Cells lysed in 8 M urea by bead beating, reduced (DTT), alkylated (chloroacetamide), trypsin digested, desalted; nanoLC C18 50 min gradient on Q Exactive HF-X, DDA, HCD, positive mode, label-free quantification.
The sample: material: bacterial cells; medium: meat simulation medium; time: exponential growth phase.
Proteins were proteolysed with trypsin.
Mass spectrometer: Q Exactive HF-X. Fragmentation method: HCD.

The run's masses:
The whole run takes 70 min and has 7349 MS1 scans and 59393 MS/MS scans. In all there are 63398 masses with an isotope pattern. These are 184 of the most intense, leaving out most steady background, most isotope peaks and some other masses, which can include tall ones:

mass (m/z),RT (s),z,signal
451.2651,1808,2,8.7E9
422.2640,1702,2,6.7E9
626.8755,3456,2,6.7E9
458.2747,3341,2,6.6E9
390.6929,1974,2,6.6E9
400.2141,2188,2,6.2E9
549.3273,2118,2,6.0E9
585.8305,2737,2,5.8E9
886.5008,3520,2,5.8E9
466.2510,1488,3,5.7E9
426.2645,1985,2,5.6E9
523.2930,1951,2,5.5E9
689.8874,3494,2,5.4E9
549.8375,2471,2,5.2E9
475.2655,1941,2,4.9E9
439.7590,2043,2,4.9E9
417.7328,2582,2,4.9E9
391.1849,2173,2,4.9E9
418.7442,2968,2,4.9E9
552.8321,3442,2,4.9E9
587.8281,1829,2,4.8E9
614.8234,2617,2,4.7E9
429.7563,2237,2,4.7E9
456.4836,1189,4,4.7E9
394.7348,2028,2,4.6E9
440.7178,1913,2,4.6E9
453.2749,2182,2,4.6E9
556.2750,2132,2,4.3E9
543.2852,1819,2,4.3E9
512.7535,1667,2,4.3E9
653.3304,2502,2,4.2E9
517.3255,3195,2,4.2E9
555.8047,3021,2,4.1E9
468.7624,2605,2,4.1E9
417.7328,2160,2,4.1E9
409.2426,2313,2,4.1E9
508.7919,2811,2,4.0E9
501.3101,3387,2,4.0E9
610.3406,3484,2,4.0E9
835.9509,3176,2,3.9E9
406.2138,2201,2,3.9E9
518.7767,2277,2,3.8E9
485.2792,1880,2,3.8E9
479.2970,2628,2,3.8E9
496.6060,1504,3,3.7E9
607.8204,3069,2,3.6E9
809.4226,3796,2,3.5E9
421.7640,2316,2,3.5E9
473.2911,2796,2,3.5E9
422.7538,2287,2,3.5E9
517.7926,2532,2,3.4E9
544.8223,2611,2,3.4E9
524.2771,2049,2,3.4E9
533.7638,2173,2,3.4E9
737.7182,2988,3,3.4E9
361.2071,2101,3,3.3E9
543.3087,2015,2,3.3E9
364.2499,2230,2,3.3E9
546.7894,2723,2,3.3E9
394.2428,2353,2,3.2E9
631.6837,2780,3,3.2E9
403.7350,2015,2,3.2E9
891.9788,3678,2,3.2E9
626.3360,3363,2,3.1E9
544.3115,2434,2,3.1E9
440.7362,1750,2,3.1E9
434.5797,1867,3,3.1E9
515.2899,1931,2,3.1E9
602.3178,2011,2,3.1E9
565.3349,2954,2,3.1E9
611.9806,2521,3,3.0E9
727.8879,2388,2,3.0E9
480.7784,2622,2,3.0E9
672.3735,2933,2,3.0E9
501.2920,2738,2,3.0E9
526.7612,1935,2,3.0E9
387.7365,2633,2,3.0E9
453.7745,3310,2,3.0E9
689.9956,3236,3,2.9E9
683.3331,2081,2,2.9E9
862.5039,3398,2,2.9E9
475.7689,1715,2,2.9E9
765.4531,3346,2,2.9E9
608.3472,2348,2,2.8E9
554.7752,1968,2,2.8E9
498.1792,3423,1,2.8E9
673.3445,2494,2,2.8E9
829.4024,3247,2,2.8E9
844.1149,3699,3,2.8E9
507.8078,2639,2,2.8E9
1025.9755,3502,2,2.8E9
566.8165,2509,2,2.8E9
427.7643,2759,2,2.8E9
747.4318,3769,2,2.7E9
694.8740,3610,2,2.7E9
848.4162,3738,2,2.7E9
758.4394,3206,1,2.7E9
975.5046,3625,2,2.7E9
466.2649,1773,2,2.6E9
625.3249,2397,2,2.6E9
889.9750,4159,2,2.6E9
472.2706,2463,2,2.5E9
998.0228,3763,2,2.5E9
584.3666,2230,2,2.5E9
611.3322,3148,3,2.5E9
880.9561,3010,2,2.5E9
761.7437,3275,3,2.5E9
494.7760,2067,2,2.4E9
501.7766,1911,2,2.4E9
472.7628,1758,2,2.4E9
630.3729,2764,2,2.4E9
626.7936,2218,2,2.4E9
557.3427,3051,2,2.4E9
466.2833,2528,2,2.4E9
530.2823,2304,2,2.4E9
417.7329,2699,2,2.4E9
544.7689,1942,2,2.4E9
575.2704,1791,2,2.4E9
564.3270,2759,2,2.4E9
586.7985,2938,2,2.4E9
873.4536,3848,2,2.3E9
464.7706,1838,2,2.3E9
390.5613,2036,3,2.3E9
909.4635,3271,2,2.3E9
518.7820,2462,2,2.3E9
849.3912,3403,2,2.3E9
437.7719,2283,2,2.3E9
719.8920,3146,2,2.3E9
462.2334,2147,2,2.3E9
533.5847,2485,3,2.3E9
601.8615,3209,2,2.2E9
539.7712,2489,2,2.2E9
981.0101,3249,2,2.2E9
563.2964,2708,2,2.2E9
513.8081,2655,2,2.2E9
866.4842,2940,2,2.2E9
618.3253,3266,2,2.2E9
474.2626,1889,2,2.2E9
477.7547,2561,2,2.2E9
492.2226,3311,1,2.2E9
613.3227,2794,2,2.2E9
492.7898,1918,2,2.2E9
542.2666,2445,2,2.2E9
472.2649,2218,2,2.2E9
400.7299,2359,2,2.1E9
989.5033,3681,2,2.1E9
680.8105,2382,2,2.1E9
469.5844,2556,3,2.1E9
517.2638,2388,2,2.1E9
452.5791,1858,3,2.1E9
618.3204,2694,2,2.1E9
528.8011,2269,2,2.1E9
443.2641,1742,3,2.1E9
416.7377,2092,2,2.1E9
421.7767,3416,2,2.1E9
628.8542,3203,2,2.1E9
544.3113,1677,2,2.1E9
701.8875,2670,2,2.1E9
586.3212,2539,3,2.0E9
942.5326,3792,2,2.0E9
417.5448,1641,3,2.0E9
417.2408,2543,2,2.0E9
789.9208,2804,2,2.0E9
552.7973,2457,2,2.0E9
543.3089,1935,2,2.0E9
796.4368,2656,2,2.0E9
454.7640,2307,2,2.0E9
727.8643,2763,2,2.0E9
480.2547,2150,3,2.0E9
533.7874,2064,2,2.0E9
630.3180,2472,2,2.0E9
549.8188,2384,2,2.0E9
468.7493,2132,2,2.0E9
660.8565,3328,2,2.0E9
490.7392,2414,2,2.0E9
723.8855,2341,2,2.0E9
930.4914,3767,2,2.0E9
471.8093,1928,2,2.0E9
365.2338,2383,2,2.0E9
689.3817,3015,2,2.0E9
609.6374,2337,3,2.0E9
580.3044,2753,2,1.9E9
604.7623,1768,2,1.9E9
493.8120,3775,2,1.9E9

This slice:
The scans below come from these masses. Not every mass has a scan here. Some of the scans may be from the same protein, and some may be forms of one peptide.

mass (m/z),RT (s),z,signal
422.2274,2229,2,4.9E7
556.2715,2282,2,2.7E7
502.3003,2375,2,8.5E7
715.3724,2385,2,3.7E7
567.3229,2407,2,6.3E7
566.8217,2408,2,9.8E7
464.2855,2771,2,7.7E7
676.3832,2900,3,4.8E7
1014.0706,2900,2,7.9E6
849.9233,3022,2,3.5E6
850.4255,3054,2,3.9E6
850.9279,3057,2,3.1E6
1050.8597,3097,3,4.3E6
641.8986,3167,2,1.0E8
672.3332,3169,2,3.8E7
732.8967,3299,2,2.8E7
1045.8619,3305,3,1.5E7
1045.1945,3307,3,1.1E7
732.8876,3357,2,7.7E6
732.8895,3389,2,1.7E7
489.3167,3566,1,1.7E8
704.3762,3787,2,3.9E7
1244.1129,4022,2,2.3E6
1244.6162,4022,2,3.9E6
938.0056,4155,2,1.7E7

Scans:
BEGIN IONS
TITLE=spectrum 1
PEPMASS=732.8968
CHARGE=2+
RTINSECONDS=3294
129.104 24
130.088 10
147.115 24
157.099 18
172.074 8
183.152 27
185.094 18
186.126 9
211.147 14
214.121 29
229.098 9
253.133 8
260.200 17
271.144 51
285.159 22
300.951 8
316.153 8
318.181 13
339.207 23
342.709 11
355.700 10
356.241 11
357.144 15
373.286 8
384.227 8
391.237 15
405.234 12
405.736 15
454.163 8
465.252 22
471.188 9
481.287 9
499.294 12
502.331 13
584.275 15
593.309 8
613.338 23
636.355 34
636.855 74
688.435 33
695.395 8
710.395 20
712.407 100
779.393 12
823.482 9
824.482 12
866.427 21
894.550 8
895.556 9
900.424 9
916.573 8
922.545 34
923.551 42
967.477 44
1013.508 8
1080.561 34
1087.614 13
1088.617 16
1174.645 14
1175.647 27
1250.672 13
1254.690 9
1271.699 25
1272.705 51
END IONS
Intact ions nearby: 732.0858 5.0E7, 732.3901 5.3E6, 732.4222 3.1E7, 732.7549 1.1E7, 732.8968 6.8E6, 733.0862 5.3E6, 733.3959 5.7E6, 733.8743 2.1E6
Peak assignments: 129.104 is y1-H2O; 130.088 is y1-NH3; 147.115 is y1; 186.126 is a2; 214.121 is b2; 253.133 is b3-H2O; 271.144 is b3; 285.159 is NGL internal; 318.181 is y3; 384.227 is b4; 465.252 is y4; 593.309 is y5; 779.393 is y6; 866.427 is y7; 967.477 is y8; 1080.561 is y9; 1250.672 is y11
Call: VNGLLTSWQFGNK via the M+1 peak
Match confidence: high

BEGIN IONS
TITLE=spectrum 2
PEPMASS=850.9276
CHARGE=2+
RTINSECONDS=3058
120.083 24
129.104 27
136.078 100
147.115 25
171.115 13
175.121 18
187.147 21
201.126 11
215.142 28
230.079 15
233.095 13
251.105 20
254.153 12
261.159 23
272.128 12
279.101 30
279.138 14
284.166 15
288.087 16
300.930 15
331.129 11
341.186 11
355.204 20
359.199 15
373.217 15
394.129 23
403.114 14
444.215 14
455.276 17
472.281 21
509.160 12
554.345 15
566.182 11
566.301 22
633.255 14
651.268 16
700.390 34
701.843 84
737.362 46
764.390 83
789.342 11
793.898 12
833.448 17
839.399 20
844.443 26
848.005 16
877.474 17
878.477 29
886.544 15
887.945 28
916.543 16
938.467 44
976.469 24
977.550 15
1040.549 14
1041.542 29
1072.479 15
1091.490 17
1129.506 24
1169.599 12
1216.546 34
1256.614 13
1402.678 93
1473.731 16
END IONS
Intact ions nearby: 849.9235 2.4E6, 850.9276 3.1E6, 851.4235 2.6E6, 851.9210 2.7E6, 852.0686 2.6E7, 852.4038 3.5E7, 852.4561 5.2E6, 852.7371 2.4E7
Peak assignments: 136.078 is imm. Y; 175.121 is y1; 187.147 is a2; 215.142 is b2; 444.215 is b4; 700.390 is y6-CH4SO; 764.390 is y6; 877.474 is y7; 878.477 is y7 isotope; 1040.549 is y8
Call: LTNDSQYLPLM[+15.9949]MTR via the M+2 peak
Match confidence: very low
Runners-up: LTNDSQYLPLMM[+15.9949]TR via the M+2 peak (very low); LTNDSQ[+0.9840]YLPLM[+15.9949]MTR via the M+1 peak (very low)

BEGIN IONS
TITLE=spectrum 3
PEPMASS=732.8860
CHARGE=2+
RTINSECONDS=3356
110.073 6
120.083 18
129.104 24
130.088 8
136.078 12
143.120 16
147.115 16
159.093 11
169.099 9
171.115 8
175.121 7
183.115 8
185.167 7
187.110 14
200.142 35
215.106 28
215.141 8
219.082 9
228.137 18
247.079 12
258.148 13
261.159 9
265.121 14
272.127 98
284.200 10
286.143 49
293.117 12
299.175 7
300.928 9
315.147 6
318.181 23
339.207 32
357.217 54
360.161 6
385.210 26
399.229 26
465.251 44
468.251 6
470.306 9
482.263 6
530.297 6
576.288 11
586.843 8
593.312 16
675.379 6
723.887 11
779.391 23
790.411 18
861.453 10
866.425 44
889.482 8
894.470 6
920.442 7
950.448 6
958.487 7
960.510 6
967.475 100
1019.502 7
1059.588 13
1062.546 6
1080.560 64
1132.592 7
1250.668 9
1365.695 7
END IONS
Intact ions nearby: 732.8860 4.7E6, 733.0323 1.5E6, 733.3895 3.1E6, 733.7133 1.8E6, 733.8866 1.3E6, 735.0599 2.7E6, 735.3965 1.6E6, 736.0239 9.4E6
Peak assignments: 120.083 is imm. F; 129.104 is y1-H2O; 130.088 is y1-NH3; 143.120 is GL-CO internal; 147.115 is y1; 159.093 is imm. W; 171.115 is GL internal; 187.110 is a2; 215.106 is b2; 215.141 is LT internal; 261.159 is y2; 272.127 is b3; 284.200 is GLL internal; 286.143 is N[+0.9840]GL internal; 315.147 is WQ internal; 318.181 is y3; 357.217 is a4; 385.210 is b4; 399.229 is N[+0.9840]GLL internal; 465.251 is y4; 576.288 is y5-NH3; 593.312 is y5; 723.887 is prec-H2O++; 779.391 is y6; 866.425 is y7; 950.448 is y8-NH3; 967.475 is y8; 1062.546 is y9-H2O; 1080.560 is y9; 1250.668 is y11; 1365.695 is y12
Call: VN[+0.9840]GLLTSWQFGNK
Match confidence: high

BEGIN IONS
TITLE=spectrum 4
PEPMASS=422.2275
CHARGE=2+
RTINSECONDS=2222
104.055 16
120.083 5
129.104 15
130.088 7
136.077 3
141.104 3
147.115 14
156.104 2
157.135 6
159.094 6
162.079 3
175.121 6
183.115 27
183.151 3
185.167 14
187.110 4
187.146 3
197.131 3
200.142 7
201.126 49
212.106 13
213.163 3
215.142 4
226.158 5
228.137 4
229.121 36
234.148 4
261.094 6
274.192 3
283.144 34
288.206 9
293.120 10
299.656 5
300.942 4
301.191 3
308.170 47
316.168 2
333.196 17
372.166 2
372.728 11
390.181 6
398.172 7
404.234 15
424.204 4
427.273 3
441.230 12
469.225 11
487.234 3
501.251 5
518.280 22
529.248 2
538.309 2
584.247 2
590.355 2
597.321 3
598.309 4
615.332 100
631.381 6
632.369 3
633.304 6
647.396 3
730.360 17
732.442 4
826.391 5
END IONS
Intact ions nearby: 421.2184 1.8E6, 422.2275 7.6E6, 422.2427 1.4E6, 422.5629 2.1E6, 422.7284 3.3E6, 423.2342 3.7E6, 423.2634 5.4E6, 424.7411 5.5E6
Peak assignments: 129.104 is y1-H2O; 130.088 is y1-NH3; 147.115 is y1; 159.094 is imm. W; 201.126 is a2; 212.106 is PN internal; 229.121 is b2; 283.144 is PNA internal; 299.656 is y5-NH3++; 308.170 is y5++; 316.168 is y2-NH3; 333.196 is y2; 398.172 is DPNA internal; 404.234 is y3; 469.225 is PNAW internal; 501.251 is y4-NH3; 518.280 is y4; 598.309 is y5-NH3; 615.332 is y5; 730.360 is y6
Call: IDPNAWK
Match confidence: high

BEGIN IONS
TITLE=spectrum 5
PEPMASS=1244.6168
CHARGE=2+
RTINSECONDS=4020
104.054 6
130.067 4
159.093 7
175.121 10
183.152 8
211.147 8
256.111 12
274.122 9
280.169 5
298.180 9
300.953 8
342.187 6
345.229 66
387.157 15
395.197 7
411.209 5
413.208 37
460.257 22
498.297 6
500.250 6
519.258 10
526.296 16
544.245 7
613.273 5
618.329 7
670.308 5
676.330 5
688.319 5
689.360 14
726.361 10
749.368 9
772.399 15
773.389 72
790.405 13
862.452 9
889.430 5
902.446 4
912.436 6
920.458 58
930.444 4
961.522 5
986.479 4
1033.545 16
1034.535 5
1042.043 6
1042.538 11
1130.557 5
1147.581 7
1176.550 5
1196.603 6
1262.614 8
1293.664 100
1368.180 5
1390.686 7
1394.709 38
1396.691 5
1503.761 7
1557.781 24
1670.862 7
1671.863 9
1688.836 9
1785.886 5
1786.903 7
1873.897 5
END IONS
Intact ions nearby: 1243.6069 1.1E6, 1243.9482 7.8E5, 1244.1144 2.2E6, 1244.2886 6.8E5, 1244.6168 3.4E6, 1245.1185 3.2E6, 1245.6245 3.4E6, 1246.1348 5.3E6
Peak assignments: 104.054 is imm. M; 159.093 is imm. W; 175.121 is y1; 183.152 is PL-CO internal; 211.147 is PL internal; 256.111 is b2-H2O; 274.122 is b2; 280.169 is PLS-H2O internal; 298.180 is PLS internal; 342.187 is MPL internal; 345.229 is y3; 387.157 is b3-H2O; 413.208 is PLSD internal; 460.257 is y4; 526.296 is PLSDL internal; 676.330 is y6; 689.360 is PLSDLY internal; 773.389 is y7; 902.446 is y8-H2O; 912.436 is b8-H2O; 920.458 is y8; 930.444 is b8; 1033.545 is y9; 1042.043 is y18++; 1042.538 is y18++ isotope; 1176.550 is b10-H2O; 1196.603 is y10; 1293.664 is y11; 1394.709 is y12; 1557.781 is y13; 1670.862 is y14; 1671.863 is y14 isotope; 1785.886 is y15; 1786.903 is y15 isotope
Call: WSMPLSDLYTPYIFPSEN[+0.9840]GLR via the M+1 peak
Match confidence: medium

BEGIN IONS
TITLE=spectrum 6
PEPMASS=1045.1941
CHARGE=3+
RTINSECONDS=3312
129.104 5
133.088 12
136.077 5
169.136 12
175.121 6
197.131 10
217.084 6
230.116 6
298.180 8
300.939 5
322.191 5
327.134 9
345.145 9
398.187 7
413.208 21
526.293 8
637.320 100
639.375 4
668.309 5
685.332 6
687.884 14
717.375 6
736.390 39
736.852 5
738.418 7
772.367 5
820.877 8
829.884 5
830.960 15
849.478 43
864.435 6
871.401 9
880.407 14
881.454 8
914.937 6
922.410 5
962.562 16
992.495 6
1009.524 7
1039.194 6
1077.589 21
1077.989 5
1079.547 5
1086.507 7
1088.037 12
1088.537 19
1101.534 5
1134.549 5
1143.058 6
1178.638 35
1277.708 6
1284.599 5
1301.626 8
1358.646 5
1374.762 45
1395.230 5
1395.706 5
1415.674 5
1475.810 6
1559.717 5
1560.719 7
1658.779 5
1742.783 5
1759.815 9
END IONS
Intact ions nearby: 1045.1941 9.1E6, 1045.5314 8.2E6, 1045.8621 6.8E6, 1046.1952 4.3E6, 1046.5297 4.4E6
Peak assignments: 136.077 is imm. Y; 169.136 is PV-CO internal; 175.121 is y1; 197.131 is PV internal; 217.084 is TD internal; 230.116 is b2; 298.180 is TPV internal; 327.134 is b3-H2O; 345.145 is b3; 413.208 is DTPV internal; 526.293 is PVTDI internal; 637.320 is y5; 639.375 is PVTDII internal; 668.309 is b6-NH3; 685.332 is b6; 687.884 is y12++; 736.390 is y6; 736.852 is b14++; 772.367 is b15++; 820.877 is b16-H2O++; 829.884 is b16++; 849.478 is y7; 864.435 is b8-NH3; 871.401 is b17-H2O++; 880.407 is b17++; 881.454 is b8; 962.562 is y8; 992.495 is b9-NH3; 1009.524 is b9; 1039.194 is prec-H2O+++; 1077.589 is y9; 1077.989 is b21-NH3++; 1086.507 is b21++; 1143.058 is b22++; 1178.638 is y10; 1277.708 is y11; 1284.599 is b11-NH3; 1301.626 is b11; 1358.646 is b12; 1374.762 is y12; 1415.674 is b13; 1475.810 is y13; 1742.783 is b17-NH3; 1759.815 is b17
Call: QTDPSRPVQYEGGGADTPVTDIIVPMYAR
Match confidence: high

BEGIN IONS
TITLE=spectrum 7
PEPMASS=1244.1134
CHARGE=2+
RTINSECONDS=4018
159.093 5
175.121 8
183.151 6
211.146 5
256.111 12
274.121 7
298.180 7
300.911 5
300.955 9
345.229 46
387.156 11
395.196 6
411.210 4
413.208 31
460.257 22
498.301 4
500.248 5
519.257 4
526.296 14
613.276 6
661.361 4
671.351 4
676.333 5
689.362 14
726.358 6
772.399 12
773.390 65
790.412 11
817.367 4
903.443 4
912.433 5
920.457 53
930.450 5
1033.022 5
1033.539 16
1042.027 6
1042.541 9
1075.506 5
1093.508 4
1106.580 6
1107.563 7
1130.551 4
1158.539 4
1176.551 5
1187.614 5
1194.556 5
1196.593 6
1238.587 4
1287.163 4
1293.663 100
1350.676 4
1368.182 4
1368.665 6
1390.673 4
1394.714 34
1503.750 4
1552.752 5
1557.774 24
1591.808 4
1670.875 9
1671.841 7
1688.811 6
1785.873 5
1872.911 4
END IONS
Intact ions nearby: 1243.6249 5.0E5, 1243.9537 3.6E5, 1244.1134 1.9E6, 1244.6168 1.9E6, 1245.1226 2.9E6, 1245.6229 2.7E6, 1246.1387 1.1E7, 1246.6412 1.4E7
Peak assignments: 159.093 is imm. W; 175.121 is y1; 183.151 is PL-CO internal; 211.146 is PL internal; 256.111 is b2-H2O; 274.121 is b2; 298.180 is PLS internal; 345.229 is y3; 387.156 is b3-H2O; 413.208 is PLSD internal; 460.257 is y4; 526.296 is PLSDL internal; 676.333 is y6; 689.362 is PLSDLY internal; 773.390 is y7; 817.367 is b7; 903.443 is y8-NH3; 912.433 is b8-H2O; 920.457 is y8; 930.450 is b8; 1033.022 is y18-H2O++; 1033.539 is y9; 1042.027 is y18++; 1075.506 is b9-H2O; 1093.508 is b9; 1107.563 is y19++; 1176.551 is b10-H2O; 1194.556 is b10; 1196.593 is y10; 1293.663 is y11; 1394.714 is y12; 1557.774 is y13; 1670.875 is y14; 1785.873 is y15; 1872.911 is y16
Call: WSMPLSDLYTPYIFPSEN[+0.9840]GLR
Match confidence: high

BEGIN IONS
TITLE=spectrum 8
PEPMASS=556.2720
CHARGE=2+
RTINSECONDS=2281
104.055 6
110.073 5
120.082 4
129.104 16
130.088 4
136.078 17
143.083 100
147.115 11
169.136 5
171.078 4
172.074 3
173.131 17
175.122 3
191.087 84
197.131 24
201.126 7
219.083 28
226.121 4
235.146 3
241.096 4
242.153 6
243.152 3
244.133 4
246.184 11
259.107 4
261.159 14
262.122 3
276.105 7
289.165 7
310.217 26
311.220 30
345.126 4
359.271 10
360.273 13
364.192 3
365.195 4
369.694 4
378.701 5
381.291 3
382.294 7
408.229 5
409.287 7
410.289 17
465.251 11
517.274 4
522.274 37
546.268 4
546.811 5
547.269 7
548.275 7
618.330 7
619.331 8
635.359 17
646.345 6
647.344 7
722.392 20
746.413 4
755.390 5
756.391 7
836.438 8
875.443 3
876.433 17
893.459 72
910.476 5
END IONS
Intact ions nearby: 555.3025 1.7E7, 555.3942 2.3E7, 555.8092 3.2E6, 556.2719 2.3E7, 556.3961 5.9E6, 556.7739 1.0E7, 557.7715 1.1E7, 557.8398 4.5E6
Peak assignments: 104.055 is imm. M; 120.082 is imm. F; 129.104 is y1-H2O; 130.088 is y1-NH3; 147.115 is y1; 172.074 is GN internal; 173.131 is SL-CO internal; 191.087 is a2; 201.126 is SL internal; 219.083 is b2; 241.096 is GNS-H2O internal; 244.133 is y2-NH3; 259.107 is GNS internal; 261.159 is y2; 262.122 is FN internal; 276.105 is b3; 408.229 is y3; 465.251 is y4; 522.274 is y5; 547.269 is prec-H2O++; 618.330 is y6-NH3; 635.359 is y6; 722.392 is y7; 836.438 is y8; 875.443 is y9-H2O; 876.433 is y9-NH3; 893.459 is y9
Call: SMGNSLGGFNK
Match confidence: high

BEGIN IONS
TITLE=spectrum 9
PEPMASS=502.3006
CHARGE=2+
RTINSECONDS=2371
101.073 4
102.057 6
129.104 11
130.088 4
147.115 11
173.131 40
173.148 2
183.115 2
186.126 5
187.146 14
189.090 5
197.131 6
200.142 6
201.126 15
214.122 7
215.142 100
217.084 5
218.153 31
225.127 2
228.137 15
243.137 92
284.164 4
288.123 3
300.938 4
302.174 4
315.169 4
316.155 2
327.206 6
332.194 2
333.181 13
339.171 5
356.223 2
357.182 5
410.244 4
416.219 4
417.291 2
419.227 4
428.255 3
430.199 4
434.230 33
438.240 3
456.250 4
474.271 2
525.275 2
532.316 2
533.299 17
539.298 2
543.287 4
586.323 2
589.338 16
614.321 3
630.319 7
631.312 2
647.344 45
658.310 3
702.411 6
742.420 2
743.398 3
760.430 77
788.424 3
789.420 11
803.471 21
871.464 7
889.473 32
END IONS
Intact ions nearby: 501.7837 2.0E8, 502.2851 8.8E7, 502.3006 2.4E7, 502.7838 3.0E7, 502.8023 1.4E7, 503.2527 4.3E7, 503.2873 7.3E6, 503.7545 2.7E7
Peak assignments: 129.104 is y1-H2O; 130.088 is y1-NH3; 147.115 is y1; 173.131 is a2; 183.115 is b2-H2O; 200.142 is y2-H2O; 201.126 is b2; 218.153 is y2; 284.164 is b3-H2O; 302.174 is b3; 315.169 is y3-NH3; 332.194 is y3; 419.227 is y4; 532.316 is y5; 589.338 is y6; 803.471 is y8
Call: TVTLGLSNAK
Match confidence: high
Probable co-eluting peptide: IEINVTDAK/2 at m/z 501.78, with 243.137 is b2; 333.181 is y3; 356.223 is b3; 434.230 is y4; 533.299 is y5; 647.344 is y6; 760.430 is y7; 889.473 is y8

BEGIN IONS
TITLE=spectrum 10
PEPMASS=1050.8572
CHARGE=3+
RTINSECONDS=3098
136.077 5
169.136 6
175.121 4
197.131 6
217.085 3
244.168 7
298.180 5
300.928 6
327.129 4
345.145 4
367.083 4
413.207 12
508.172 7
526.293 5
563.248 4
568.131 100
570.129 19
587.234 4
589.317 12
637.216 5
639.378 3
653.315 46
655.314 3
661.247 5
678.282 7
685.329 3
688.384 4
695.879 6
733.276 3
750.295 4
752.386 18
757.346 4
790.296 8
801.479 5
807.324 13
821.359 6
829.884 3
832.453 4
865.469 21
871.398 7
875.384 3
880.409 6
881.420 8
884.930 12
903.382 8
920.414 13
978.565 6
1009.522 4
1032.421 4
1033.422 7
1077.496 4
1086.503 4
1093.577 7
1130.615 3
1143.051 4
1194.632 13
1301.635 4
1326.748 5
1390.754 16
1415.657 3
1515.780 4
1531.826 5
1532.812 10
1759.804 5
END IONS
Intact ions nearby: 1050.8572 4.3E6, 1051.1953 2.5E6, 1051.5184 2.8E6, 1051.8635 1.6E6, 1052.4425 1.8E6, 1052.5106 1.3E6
Peak assignments: 136.077 is imm. Y; 175.121 is y1; 298.180 is TPV internal; 327.129 is b3-H2O; 345.145 is b3; 413.207 is DTPV internal; 526.293 is PVTDI internal; 589.317 is y5-CH4SO; 639.378 is PVTDII internal; 653.315 is y5; 685.329 is b6; 688.384 is y6-CH4SO; 695.879 is y12++; 752.386 is y6; 829.884 is b16++; 865.469 is y7; 871.398 is b17-H2O++; 880.409 is b17++; 920.414 is b18-NH3++; 978.565 is y8; 1009.522 is b9; 1077.496 is b21-H2O++; 1086.503 is b21++; 1093.577 is y9; 1143.051 is b22++; 1194.632 is y10; 1301.635 is b11; 1390.754 is y12; 1415.657 is b13; 1759.804 is b17
Call: QTDPSRPVQYEGGGADTPVTDIIVPM[+15.9949]YAR via the M+1 peak
Match confidence: high

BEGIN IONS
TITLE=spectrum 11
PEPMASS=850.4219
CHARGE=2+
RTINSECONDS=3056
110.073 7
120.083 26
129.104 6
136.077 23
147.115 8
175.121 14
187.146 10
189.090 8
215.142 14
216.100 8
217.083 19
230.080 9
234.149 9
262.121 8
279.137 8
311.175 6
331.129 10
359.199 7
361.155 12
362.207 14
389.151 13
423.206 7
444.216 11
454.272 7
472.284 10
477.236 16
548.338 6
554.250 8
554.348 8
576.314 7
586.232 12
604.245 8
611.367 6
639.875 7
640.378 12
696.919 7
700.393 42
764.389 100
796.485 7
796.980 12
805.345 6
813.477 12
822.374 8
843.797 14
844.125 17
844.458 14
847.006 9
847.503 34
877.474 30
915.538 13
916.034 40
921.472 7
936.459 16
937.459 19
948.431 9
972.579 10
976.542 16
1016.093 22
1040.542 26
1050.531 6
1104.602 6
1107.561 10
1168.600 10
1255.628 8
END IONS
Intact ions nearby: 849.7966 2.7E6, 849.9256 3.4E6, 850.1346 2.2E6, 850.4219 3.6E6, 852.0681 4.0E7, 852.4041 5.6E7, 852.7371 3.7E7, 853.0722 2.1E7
Peak assignments: 136.077 is imm. Y; 175.121 is y1; 187.146 is a2; 215.142 is b2; 311.175 is b3-H2O; 331.129 is TND internal; 423.206 is y3; 444.216 is b4; 554.250 is y4; 700.393 is y6-CH4SO; 764.389 is y6; 805.345 is b7-NH3; 813.477 is y7-CH4SO; 822.374 is b7; 877.474 is y7; 976.542 is y8-CH4SO; 1040.542 is y8; 1104.602 is y9-CH4SO; 1168.600 is y9; 1255.628 is y10
Call: LTNDSQYLPLMM[+15.9949]TR via the M+1 peak
Match confidence: fairly high
Runners-up: LTNDSQYLPLM[+15.9949]MTR via the M+1 peak (very low)
The peaks do not settle the modification site.

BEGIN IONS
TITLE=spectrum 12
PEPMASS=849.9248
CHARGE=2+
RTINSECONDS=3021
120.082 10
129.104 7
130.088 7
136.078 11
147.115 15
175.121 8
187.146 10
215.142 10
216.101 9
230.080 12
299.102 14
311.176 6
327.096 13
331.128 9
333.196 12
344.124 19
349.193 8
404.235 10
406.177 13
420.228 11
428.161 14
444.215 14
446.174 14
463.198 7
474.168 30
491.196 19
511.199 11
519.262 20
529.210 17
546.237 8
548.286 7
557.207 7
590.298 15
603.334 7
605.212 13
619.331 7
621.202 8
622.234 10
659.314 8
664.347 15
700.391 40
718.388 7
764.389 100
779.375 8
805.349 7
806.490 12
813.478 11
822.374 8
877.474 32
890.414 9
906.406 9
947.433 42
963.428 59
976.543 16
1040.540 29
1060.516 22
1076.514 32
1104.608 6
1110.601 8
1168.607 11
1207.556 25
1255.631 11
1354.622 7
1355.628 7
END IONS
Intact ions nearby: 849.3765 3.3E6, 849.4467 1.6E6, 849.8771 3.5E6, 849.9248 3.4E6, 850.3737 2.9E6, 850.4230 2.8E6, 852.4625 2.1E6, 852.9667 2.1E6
Peak assignments: 136.078 is imm. Y; 175.121 is y1; 187.146 is a2; 215.142 is b2; 311.176 is b3-H2O; 331.128 is TND internal; 406.177 is y3-NH3; 444.215 is b4; 603.334 is y5-CH4SO; 659.314 is b6; 700.391 is y6-CH4SO; 764.389 is y6; 805.349 is b7-NH3; 813.478 is y7-CH4SO; 822.374 is b7; 877.474 is y7; 976.543 is y8-CH4SO; 1040.540 is y8; 1104.608 is y9-CH4SO; 1168.607 is y9; 1255.631 is y10
Call: LTNDSQYLPLMM[+15.9949]TR
Match confidence: low
Runners-up: LTNDSQYLPLM[+15.9949]MTR (low)
The peaks do not settle the modification site.

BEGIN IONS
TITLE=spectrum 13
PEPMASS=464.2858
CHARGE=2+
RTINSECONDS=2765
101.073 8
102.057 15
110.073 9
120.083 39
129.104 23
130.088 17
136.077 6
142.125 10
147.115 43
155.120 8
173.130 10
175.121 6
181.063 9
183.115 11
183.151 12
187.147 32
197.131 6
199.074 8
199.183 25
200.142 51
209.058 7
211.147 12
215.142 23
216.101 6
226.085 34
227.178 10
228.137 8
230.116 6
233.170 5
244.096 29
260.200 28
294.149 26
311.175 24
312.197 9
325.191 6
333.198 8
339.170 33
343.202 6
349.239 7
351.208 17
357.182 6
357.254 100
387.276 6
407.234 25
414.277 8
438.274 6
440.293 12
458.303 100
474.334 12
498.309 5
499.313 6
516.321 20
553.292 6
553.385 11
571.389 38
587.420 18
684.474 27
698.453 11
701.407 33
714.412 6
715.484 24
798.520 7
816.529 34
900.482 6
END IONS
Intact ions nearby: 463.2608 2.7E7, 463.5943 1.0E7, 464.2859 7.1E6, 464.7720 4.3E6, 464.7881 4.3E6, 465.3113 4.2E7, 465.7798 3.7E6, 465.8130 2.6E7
Peak assignments: 102.057 is a1; 129.104 is y1-H2O; 130.088 is y1-NH3; 147.115 is y1; 183.151 is PL-CO internal; 187.147 is LT-CO internal; 197.131 is LT-H2O internal; 199.183 is LL-CO internal; 200.142 is NL-CO internal; 211.147 is PL internal; 215.142 is LT internal; 216.101 is a2; 226.085 is b2-H2O; 227.178 is LL internal; 228.137 is NL internal; 244.096 is b2; 260.200 is y2; 312.197 is LTP internal; 339.170 is b3-H2O; 357.182 is b3; 357.254 is y3; 440.293 is y4-H2O; 458.303 is y4; 571.389 is y5; 684.474 is y6; 798.520 is y7
Call: ENLLTPLK
Match confidence: high

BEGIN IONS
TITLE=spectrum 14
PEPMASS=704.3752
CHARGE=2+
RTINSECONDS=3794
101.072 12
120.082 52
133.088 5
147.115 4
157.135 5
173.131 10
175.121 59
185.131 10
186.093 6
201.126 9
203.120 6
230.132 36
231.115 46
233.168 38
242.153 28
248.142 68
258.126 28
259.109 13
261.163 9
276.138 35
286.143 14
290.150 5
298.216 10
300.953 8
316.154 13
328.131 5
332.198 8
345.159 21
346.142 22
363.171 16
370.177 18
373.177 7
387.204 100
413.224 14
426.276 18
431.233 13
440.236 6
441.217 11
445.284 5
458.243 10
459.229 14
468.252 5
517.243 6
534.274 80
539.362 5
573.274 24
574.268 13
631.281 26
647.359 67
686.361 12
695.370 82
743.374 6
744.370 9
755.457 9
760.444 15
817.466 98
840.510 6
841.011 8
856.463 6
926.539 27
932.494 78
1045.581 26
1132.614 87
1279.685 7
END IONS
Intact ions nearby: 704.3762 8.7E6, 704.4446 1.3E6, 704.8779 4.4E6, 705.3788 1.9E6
Peak assignments: 101.072 is a1; 120.082 is imm. F; 173.131 is SL-CO internal; 175.121 is y1; 201.126 is SL internal; 233.168 is LF-CO internal; 248.142 is a2; 258.126 is b2-H2O; 259.109 is b2-NH3; 261.163 is LF internal; 276.138 is b2; 286.143 is LDG internal; 290.150 is y2; 316.154 is SLD internal; 345.159 is b3-H2O; 346.142 is b3-NH3; 363.171 is b3; 370.177 is y3-NH3; 373.177 is SLDG internal; 387.204 is y3; 458.243 is b4-H2O; 459.229 is b4-NH3; 517.243 is y4-NH3; 534.274 is y4; 573.274 is b5-H2O; 631.281 is b6-NH3; 647.359 is y5; 695.370 is prec-H2O++; 743.374 is b7-H2O; 744.370 is b7-NH3; 760.444 is y6; 817.466 is y7; 856.463 is b8-H2O; 932.494 is y8; 1045.581 is y9; 1132.614 is y10; 1279.685 is y11
Call: QFSLDGLLFPDR
Match confidence: high

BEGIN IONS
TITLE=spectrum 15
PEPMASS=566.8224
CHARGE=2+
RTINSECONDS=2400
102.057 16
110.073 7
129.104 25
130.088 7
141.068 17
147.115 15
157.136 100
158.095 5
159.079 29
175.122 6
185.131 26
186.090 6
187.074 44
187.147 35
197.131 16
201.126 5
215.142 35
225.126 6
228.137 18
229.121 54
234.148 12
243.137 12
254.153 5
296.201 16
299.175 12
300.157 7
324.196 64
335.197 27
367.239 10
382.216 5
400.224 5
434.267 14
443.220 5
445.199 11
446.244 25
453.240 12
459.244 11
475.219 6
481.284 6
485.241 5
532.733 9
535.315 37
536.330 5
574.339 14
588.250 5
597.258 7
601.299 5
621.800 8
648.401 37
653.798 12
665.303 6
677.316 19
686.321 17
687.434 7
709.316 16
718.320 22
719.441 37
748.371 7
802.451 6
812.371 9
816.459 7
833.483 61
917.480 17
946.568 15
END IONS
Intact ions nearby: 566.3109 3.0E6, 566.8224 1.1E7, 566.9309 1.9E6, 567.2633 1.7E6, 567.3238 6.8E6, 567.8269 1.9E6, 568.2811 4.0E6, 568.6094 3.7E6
Peak assignments: 102.057 is imm. E; 129.104 is y1-H2O; 130.088 is y1-NH3; 147.115 is y1; 159.079 is a2; 187.074 is b2; 234.148 is y2; 299.175 is INA internal; 300.157 is b3; 335.197 is y3; 400.224 is NALT internal; 434.267 is y4; 485.241 is b5; 535.315 is y5; 648.401 is y6; 719.441 is y7; 816.459 is y8-NH3; 833.483 is y8; 946.568 is y9
Call: GEINALTVTSK
Match confidence: high

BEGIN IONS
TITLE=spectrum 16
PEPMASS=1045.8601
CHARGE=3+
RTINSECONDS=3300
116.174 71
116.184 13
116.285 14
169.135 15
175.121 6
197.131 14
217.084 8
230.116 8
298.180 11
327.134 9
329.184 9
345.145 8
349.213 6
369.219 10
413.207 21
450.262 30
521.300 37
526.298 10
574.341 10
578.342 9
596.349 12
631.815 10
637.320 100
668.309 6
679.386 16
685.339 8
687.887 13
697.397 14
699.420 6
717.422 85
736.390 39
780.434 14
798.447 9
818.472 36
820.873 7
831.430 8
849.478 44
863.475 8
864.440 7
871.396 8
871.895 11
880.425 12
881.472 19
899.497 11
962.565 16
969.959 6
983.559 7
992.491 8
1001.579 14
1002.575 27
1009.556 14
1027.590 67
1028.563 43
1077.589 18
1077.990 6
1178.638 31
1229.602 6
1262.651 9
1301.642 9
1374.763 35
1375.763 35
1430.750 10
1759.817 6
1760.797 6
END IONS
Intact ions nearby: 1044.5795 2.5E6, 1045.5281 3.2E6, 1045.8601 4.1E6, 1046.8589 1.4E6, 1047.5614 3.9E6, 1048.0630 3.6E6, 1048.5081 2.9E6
Peak assignments: 175.121 is y1; 230.116 is b2; 298.180 is TPV internal; 327.134 is b3-H2O; 345.145 is b3; 413.207 is DTPV internal; 526.298 is PVTDI internal; 637.320 is y5; 668.309 is b6-NH3; 685.339 is b6; 687.887 is y12++; 736.390 is y6; 820.873 is b16-H2O++; 849.478 is y7; 864.440 is b8-NH3; 871.396 is b17-H2O++; 871.895 is b17-NH3++; 962.565 is y8; 969.959 is b19-NH3++; 992.491 is b9-NH3; 1077.589 is y9; 1077.990 is b21-NH3++; 1178.638 is y10; 1301.642 is b11; 1374.763 is y12; 1375.763 is y12 isotope; 1759.817 is b17
Call: QTDPSRPVQYEGGGADTPVTDIIVPMYAR via the M+2 peak
Match confidence: fairly high

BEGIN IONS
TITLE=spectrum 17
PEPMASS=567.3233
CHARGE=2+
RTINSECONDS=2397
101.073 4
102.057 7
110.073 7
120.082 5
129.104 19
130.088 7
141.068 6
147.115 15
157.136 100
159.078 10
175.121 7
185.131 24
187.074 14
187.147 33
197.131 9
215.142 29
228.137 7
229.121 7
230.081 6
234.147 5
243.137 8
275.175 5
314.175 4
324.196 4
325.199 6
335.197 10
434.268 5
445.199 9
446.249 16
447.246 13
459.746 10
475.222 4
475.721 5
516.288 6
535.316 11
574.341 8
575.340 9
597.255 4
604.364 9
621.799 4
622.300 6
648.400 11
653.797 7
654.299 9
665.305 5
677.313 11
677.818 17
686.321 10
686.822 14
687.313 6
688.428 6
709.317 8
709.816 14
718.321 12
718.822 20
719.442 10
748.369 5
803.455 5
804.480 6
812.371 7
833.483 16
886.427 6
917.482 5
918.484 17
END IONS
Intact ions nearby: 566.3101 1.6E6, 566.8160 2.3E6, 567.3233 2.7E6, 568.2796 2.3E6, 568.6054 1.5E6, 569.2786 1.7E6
Peak assignments: 102.057 is imm. E; 129.104 is y1-H2O; 130.088 is y1-NH3; 147.115 is y1; 159.078 is a2; 187.074 is b2; 234.147 is y2; 335.197 is y3; 434.268 is y4; 535.316 is y5; 648.400 is y6; 719.442 is y7; 833.483 is y8
Call: GEINALTVTSK via the M+1 peak
Match confidence: high

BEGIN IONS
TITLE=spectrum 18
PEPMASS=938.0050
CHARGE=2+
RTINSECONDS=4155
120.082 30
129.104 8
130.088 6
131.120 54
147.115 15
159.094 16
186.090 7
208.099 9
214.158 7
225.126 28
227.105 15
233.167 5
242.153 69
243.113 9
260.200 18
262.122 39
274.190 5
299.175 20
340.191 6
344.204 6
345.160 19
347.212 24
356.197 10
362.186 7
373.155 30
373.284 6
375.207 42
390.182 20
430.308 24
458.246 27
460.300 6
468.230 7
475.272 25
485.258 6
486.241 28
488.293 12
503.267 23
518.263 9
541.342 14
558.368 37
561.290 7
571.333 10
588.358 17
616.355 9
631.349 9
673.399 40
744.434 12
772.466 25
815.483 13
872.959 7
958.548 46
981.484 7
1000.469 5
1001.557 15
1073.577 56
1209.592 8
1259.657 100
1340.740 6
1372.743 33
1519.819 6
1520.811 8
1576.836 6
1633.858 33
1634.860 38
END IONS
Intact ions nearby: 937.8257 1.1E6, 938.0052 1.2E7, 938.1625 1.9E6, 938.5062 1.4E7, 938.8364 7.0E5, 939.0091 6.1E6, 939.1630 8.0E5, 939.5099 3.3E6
Peak assignments: 120.082 is imm. F; 129.104 is y1-H2O; 130.088 is y1-NH3; 147.115 is y1; 159.094 is imm. W; 186.090 is QG internal; 214.158 is a2; 225.126 is b2-NH3; 242.153 is b2; 243.113 is QGG internal; 260.200 is y2; 262.122 is GGF internal; 299.175 is b3; 356.197 is b4; 373.284 is y3; 375.207 is GGFI internal; 390.182 is QGGF internal; 430.308 is y4; 475.272 is a5; 485.258 is b5-H2O; 486.241 is b5-NH3; 503.267 is b5; 541.342 is y5-NH3; 558.368 is y5; 588.358 is a6; 616.355 is b6; 673.399 is y6; 772.466 is y7; 958.548 is y8; 1073.577 is y9; 1259.657 is y10; 1372.743 is y11; 1519.819 is y12; 1520.811 is y12 isotope; 1576.836 is y13; 1633.858 is y14; 1634.860 is y14 isotope
Call: LQGGFIWDWVDQGLLK
Match confidence: high

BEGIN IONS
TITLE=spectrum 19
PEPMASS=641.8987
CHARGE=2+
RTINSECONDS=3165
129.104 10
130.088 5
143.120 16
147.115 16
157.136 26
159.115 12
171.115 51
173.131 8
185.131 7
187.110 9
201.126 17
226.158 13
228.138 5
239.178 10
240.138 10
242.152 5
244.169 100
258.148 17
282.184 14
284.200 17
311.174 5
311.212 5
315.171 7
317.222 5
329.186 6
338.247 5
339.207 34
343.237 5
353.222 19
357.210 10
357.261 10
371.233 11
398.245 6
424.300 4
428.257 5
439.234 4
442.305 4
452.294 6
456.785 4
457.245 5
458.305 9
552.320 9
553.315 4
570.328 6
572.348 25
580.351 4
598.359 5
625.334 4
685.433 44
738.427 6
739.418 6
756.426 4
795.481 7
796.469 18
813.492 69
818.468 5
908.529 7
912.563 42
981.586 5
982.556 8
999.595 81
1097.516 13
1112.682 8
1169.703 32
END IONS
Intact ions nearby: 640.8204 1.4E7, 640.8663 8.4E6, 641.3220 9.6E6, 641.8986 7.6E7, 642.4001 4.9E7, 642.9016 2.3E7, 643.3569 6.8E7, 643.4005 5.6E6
Peak assignments: 129.104 is y1-H2O; 130.088 is y1-NH3; 143.120 is a2; 147.115 is y1; 159.115 is SV-CO internal; 171.115 is b2; 173.131 is LS-CO internal; 187.110 is SV internal; 201.126 is LS internal; 226.158 is y2-H2O; 228.138 is VQ internal; 240.138 is GLS-H2O internal; 242.152 is QL internal; 244.169 is y2; 258.148 is GLS internal; 284.200 is b3; 311.174 is LNT-H2O internal; 315.171 is SVQ internal; 329.186 is LNT internal; 343.237 is a4; 353.222 is b4-H2O; 371.233 is b4; 398.245 is y7-H2O++; 428.257 is LSVQ internal; 452.294 is b5-H2O; 456.785 is y8++; 457.245 is QLNT internal; 458.305 is y4; 572.348 is y5; 580.351 is b6-H2O; 598.359 is b6; 685.433 is y6; 795.481 is y7-H2O; 796.469 is y7-NH3; 813.492 is y7; 908.529 is b9-H2O; 912.563 is y8; 981.586 is y9-H2O; 999.595 is y9; 1112.682 is y10; 1169.703 is y11
Call: IGLSVQLNTLPK
Match confidence: high

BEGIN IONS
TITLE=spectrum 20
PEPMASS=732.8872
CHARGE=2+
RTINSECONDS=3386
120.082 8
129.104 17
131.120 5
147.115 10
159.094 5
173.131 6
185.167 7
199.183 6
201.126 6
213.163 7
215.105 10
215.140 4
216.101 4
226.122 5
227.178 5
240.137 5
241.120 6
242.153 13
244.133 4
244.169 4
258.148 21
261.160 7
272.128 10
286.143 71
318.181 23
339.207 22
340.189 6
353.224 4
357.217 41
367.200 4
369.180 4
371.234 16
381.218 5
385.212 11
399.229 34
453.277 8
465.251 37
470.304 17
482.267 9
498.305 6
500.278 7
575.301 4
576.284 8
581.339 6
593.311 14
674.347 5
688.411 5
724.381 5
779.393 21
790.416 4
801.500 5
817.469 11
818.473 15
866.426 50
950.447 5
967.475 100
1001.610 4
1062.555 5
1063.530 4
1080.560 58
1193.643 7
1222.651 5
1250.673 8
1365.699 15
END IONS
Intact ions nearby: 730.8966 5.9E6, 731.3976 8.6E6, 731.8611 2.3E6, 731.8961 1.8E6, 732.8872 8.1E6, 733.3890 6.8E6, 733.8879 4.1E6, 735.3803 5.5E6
The same precursor as scan 3. Recurring here: that scan's y4, y5, y6, y7, y8, y9, y11 and y12.
Peak assignments: 120.082 is imm. F; 129.104 is y1-H2O; 147.115 is y1; 159.094 is imm. W; 199.183 is LL-CO internal; 215.105 is b2; 215.140 is LT internal; 227.178 is LL internal; 244.133 is a3; 261.160 is y2; 272.128 is b3; 286.143 is N[+0.9840]GL internal; 318.181 is y3; 357.217 is a4; 367.200 is b4-H2O; 385.212 is b4; 399.229 is N[+0.9840]GLL internal; 465.251 is y4; 576.284 is y5-NH3; 581.339 is b6-H2O; 593.311 is y5; 674.347 is y12-H2O++; 779.393 is y6; 866.426 is y7; 950.447 is y8-NH3; 967.475 is y8; 1062.555 is y9-H2O; 1063.530 is y9-NH3; 1080.560 is y9; 1193.643 is y10; 1250.673 is y11; 1365.699 is y12
Call: VN[+0.9840]GLLTSWQFGNK
Match confidence: high

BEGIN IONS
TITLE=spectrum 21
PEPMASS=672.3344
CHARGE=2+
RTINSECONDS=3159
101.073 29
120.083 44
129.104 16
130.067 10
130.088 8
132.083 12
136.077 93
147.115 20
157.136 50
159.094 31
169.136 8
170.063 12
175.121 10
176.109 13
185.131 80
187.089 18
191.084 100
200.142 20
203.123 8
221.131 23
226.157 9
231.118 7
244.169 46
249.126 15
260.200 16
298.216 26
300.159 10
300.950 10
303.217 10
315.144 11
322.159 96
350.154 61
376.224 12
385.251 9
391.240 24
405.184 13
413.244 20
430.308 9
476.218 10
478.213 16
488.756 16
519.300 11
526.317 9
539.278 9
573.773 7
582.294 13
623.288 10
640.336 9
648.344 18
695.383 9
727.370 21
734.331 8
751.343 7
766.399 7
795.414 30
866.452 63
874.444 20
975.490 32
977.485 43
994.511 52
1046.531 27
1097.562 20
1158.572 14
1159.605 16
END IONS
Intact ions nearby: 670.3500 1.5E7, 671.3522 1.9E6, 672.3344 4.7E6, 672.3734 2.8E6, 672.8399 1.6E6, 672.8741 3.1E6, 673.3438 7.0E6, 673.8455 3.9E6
Peak assignments: 101.073 is imm. Q; 120.083 is imm. F; 129.104 is y1-H2O; 130.088 is y1-NH3; 136.077 is imm. Y; 147.115 is y1; 159.094 is imm. W; 226.157 is y2-H2O; 244.169 is y2; 322.159 is a2; 350.154 is b2; 391.240 is y3; 405.184 is FEQ internal; 476.218 is QAFE internal; 478.213 is b3; 488.756 is y8-H2O++; 519.300 is y4; 648.344 is y5; 795.414 is y6; 866.452 is y7; 977.485 is y8-NH3; 994.511 is y8
Call: YWQAFEQFPK
Match confidence: high

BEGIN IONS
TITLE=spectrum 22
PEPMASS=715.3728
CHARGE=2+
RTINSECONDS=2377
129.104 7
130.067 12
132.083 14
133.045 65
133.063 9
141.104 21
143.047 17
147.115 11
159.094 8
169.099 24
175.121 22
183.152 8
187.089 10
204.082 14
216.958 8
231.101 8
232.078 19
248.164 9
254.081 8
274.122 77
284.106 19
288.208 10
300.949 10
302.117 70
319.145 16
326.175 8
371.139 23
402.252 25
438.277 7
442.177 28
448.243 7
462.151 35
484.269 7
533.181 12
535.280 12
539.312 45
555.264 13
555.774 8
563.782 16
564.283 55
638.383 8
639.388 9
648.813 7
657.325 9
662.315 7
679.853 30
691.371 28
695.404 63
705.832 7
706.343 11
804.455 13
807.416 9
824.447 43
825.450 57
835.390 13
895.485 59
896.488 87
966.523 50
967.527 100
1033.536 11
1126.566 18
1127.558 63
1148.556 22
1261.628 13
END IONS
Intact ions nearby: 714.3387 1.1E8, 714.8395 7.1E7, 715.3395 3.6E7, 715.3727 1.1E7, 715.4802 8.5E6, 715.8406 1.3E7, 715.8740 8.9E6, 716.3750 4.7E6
Peak assignments: 129.104 is y1-H2O; 141.104 is a2; 147.115 is y1; 169.099 is b2; 248.164 is y2; 448.243 is y4; 535.280 is y5; 679.853 is y13++; 691.371 is y7; 804.455 is y8; 1033.536 is y10; 1148.556 is y11
Call: APLDNDIGVSEATK
Match confidence: fairly high

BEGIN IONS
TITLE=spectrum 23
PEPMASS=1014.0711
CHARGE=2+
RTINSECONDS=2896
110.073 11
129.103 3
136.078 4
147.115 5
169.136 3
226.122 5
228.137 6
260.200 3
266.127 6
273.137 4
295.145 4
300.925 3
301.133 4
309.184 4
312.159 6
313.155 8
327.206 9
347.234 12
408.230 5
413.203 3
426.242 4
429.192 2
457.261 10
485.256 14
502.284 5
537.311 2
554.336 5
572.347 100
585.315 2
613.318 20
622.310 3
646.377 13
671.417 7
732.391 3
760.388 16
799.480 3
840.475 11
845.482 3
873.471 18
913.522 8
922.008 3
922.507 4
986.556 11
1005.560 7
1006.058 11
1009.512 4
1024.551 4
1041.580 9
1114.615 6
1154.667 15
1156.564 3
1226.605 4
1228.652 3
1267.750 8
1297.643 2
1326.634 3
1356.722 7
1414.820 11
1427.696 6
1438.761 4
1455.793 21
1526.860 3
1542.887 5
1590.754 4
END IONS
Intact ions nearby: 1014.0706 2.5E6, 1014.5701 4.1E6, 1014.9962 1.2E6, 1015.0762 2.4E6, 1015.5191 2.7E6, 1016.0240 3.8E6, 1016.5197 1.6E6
Peak assignments: 110.073 is imm. H; 129.103 is y1-H2O; 136.078 is imm. Y; 147.115 is y1; 226.122 is PQ internal; 228.137 is QV internal; 260.200 is y2; 266.127 is HQ internal; 273.137 is YH-CO internal; 295.145 is PQS-H2O internal; 301.133 is YH internal; 313.155 is PQS internal; 347.234 is y3; 426.242 is PQSL internal; 429.192 is YHQ internal; 457.261 is y8++; 485.256 is b4; 554.336 is y5-H2O; 572.347 is y5; 613.318 is b5; 671.417 is y6; 732.391 is a6; 760.388 is b6; 799.480 is y7; 840.475 is y14++; 845.482 is a7; 873.471 is b7; 913.522 is y8; 922.008 is y15++; 922.507 is y15++ isotope; 986.556 is b8; 1005.560 is prec-NH3++; 1006.058 is prec-NH3++ isotope; 1024.551 is y9-NH3; 1041.580 is y9; 1114.615 is b9; 1154.667 is y10; 1228.652 is b10; 1267.750 is y11; 1356.722 is b11; 1414.820 is y12; 1438.761 is b12-NH3; 1455.793 is b12; 1542.887 is y13
Call: LAYHQFIIQNQVPQSLK
Match confidence: high

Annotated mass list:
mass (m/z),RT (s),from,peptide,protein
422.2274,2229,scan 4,IDPNAWK,beta-galactosidase (A0ABP2B9W6)
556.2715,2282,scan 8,SMGNSLGGFNK,beta-galactosidase (A0ABP2B9W6)
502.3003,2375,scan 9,TVTLGLSNAK,beta-galactosidase (A0ABP2B9W6)
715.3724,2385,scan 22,APLDNDIGVSEATK,beta-galactosidase (A0ABP2B9W6)
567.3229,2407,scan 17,GEINALTVTSK via the M+1 peak,beta-galactosidase (A0ABP2B9W6)
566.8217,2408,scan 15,GEINALTVTSK,beta-galactosidase (A0ABP2B9W6)
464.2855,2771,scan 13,ENLLTPLK,beta-galactosidase (A0ABP2B9W6)
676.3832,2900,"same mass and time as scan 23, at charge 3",LAYHQFIIQNQVPQSLK,beta-galactosidase (A0ABP2B9W6)
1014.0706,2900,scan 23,LAYHQFIIQNQVPQSLK,beta-galactosidase (A0ABP2B9W6)
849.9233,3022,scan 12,LTNDSQYLPLMM[+15.9949]TR (site uncertain),beta-galactosidase (A0ABP2B9W6)
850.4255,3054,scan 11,LTNDSQYLPLMM[+15.9949]TR via the M+1 peak (site uncertain),beta-galactosidase (A0ABP2B9W6)
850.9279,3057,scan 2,LTNDSQYLPLM[+15.9949]MTR via the M+2 peak (only a guess),"beta-galactosidase (A0ABP2B9W6), if the peptide is right"
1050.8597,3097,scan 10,QTDPSRPVQYEGGGADTPVTDIIVPM[+15.9949]YAR via the M+1 peak,beta-galactosidase (A0ABP2B9W6)
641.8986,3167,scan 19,IGLSVQLNTLPK,beta-galactosidase (A0ABP2B9W6)
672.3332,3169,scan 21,YWQAFEQFPK,beta-galactosidase (A0ABP2B9W6)
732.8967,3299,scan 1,VNGLLTSWQFGNK via the M+1 peak,beta-galactosidase (A0ABP2B9W6)
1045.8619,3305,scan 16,QTDPSRPVQYEGGGADTPVTDIIVPMYAR via the M+2 peak,beta-galactosidase (A0ABP2B9W6)
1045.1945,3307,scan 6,QTDPSRPVQYEGGGADTPVTDIIVPMYAR,beta-galactosidase (A0ABP2B9W6)
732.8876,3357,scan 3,VN[+0.9840]GLLTSWQFGNK,beta-galactosidase (A0ABP2B9W6)
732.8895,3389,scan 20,VN[+0.9840]GLLTSWQFGNK,beta-galactosidase (A0ABP2B9W6)
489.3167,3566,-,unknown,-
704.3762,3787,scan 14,QFSLDGLLFPDR,beta-galactosidase (A0ABP2B9W6)
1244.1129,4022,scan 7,WSMPLSDLYTPYIFPSEN[+0.9840]GLR,beta-galactosidase (A0ABP2B9W6)
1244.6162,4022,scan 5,WSMPLSDLYTPYIFPSEN[+0.9840]GLR via the M+1 peak (uncertain),"beta-galactosidase (A0ABP2B9W6), if the peptide is right"
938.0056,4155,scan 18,LQGGFIWDWVDQGLLK,beta-galactosidase (A0ABP2B9W6)

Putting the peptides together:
- Scans 1, 3, 4, 6, 7, 8, 9, 10, 11, 12, 13, 14, 15, 16, 17, 18, 19, 20, 21, 22 and 23: 15 peptides of beta-galactosidase (C122C_1097, A0ABP2B9W6). These scans cover residues 422-435, 473-501, 537-573, 596-607, 633-643, 715-741, 765-785, 791-811, 888-899 and 924-944 of its 1032 residues. Scans 2 and 5 may belong here too.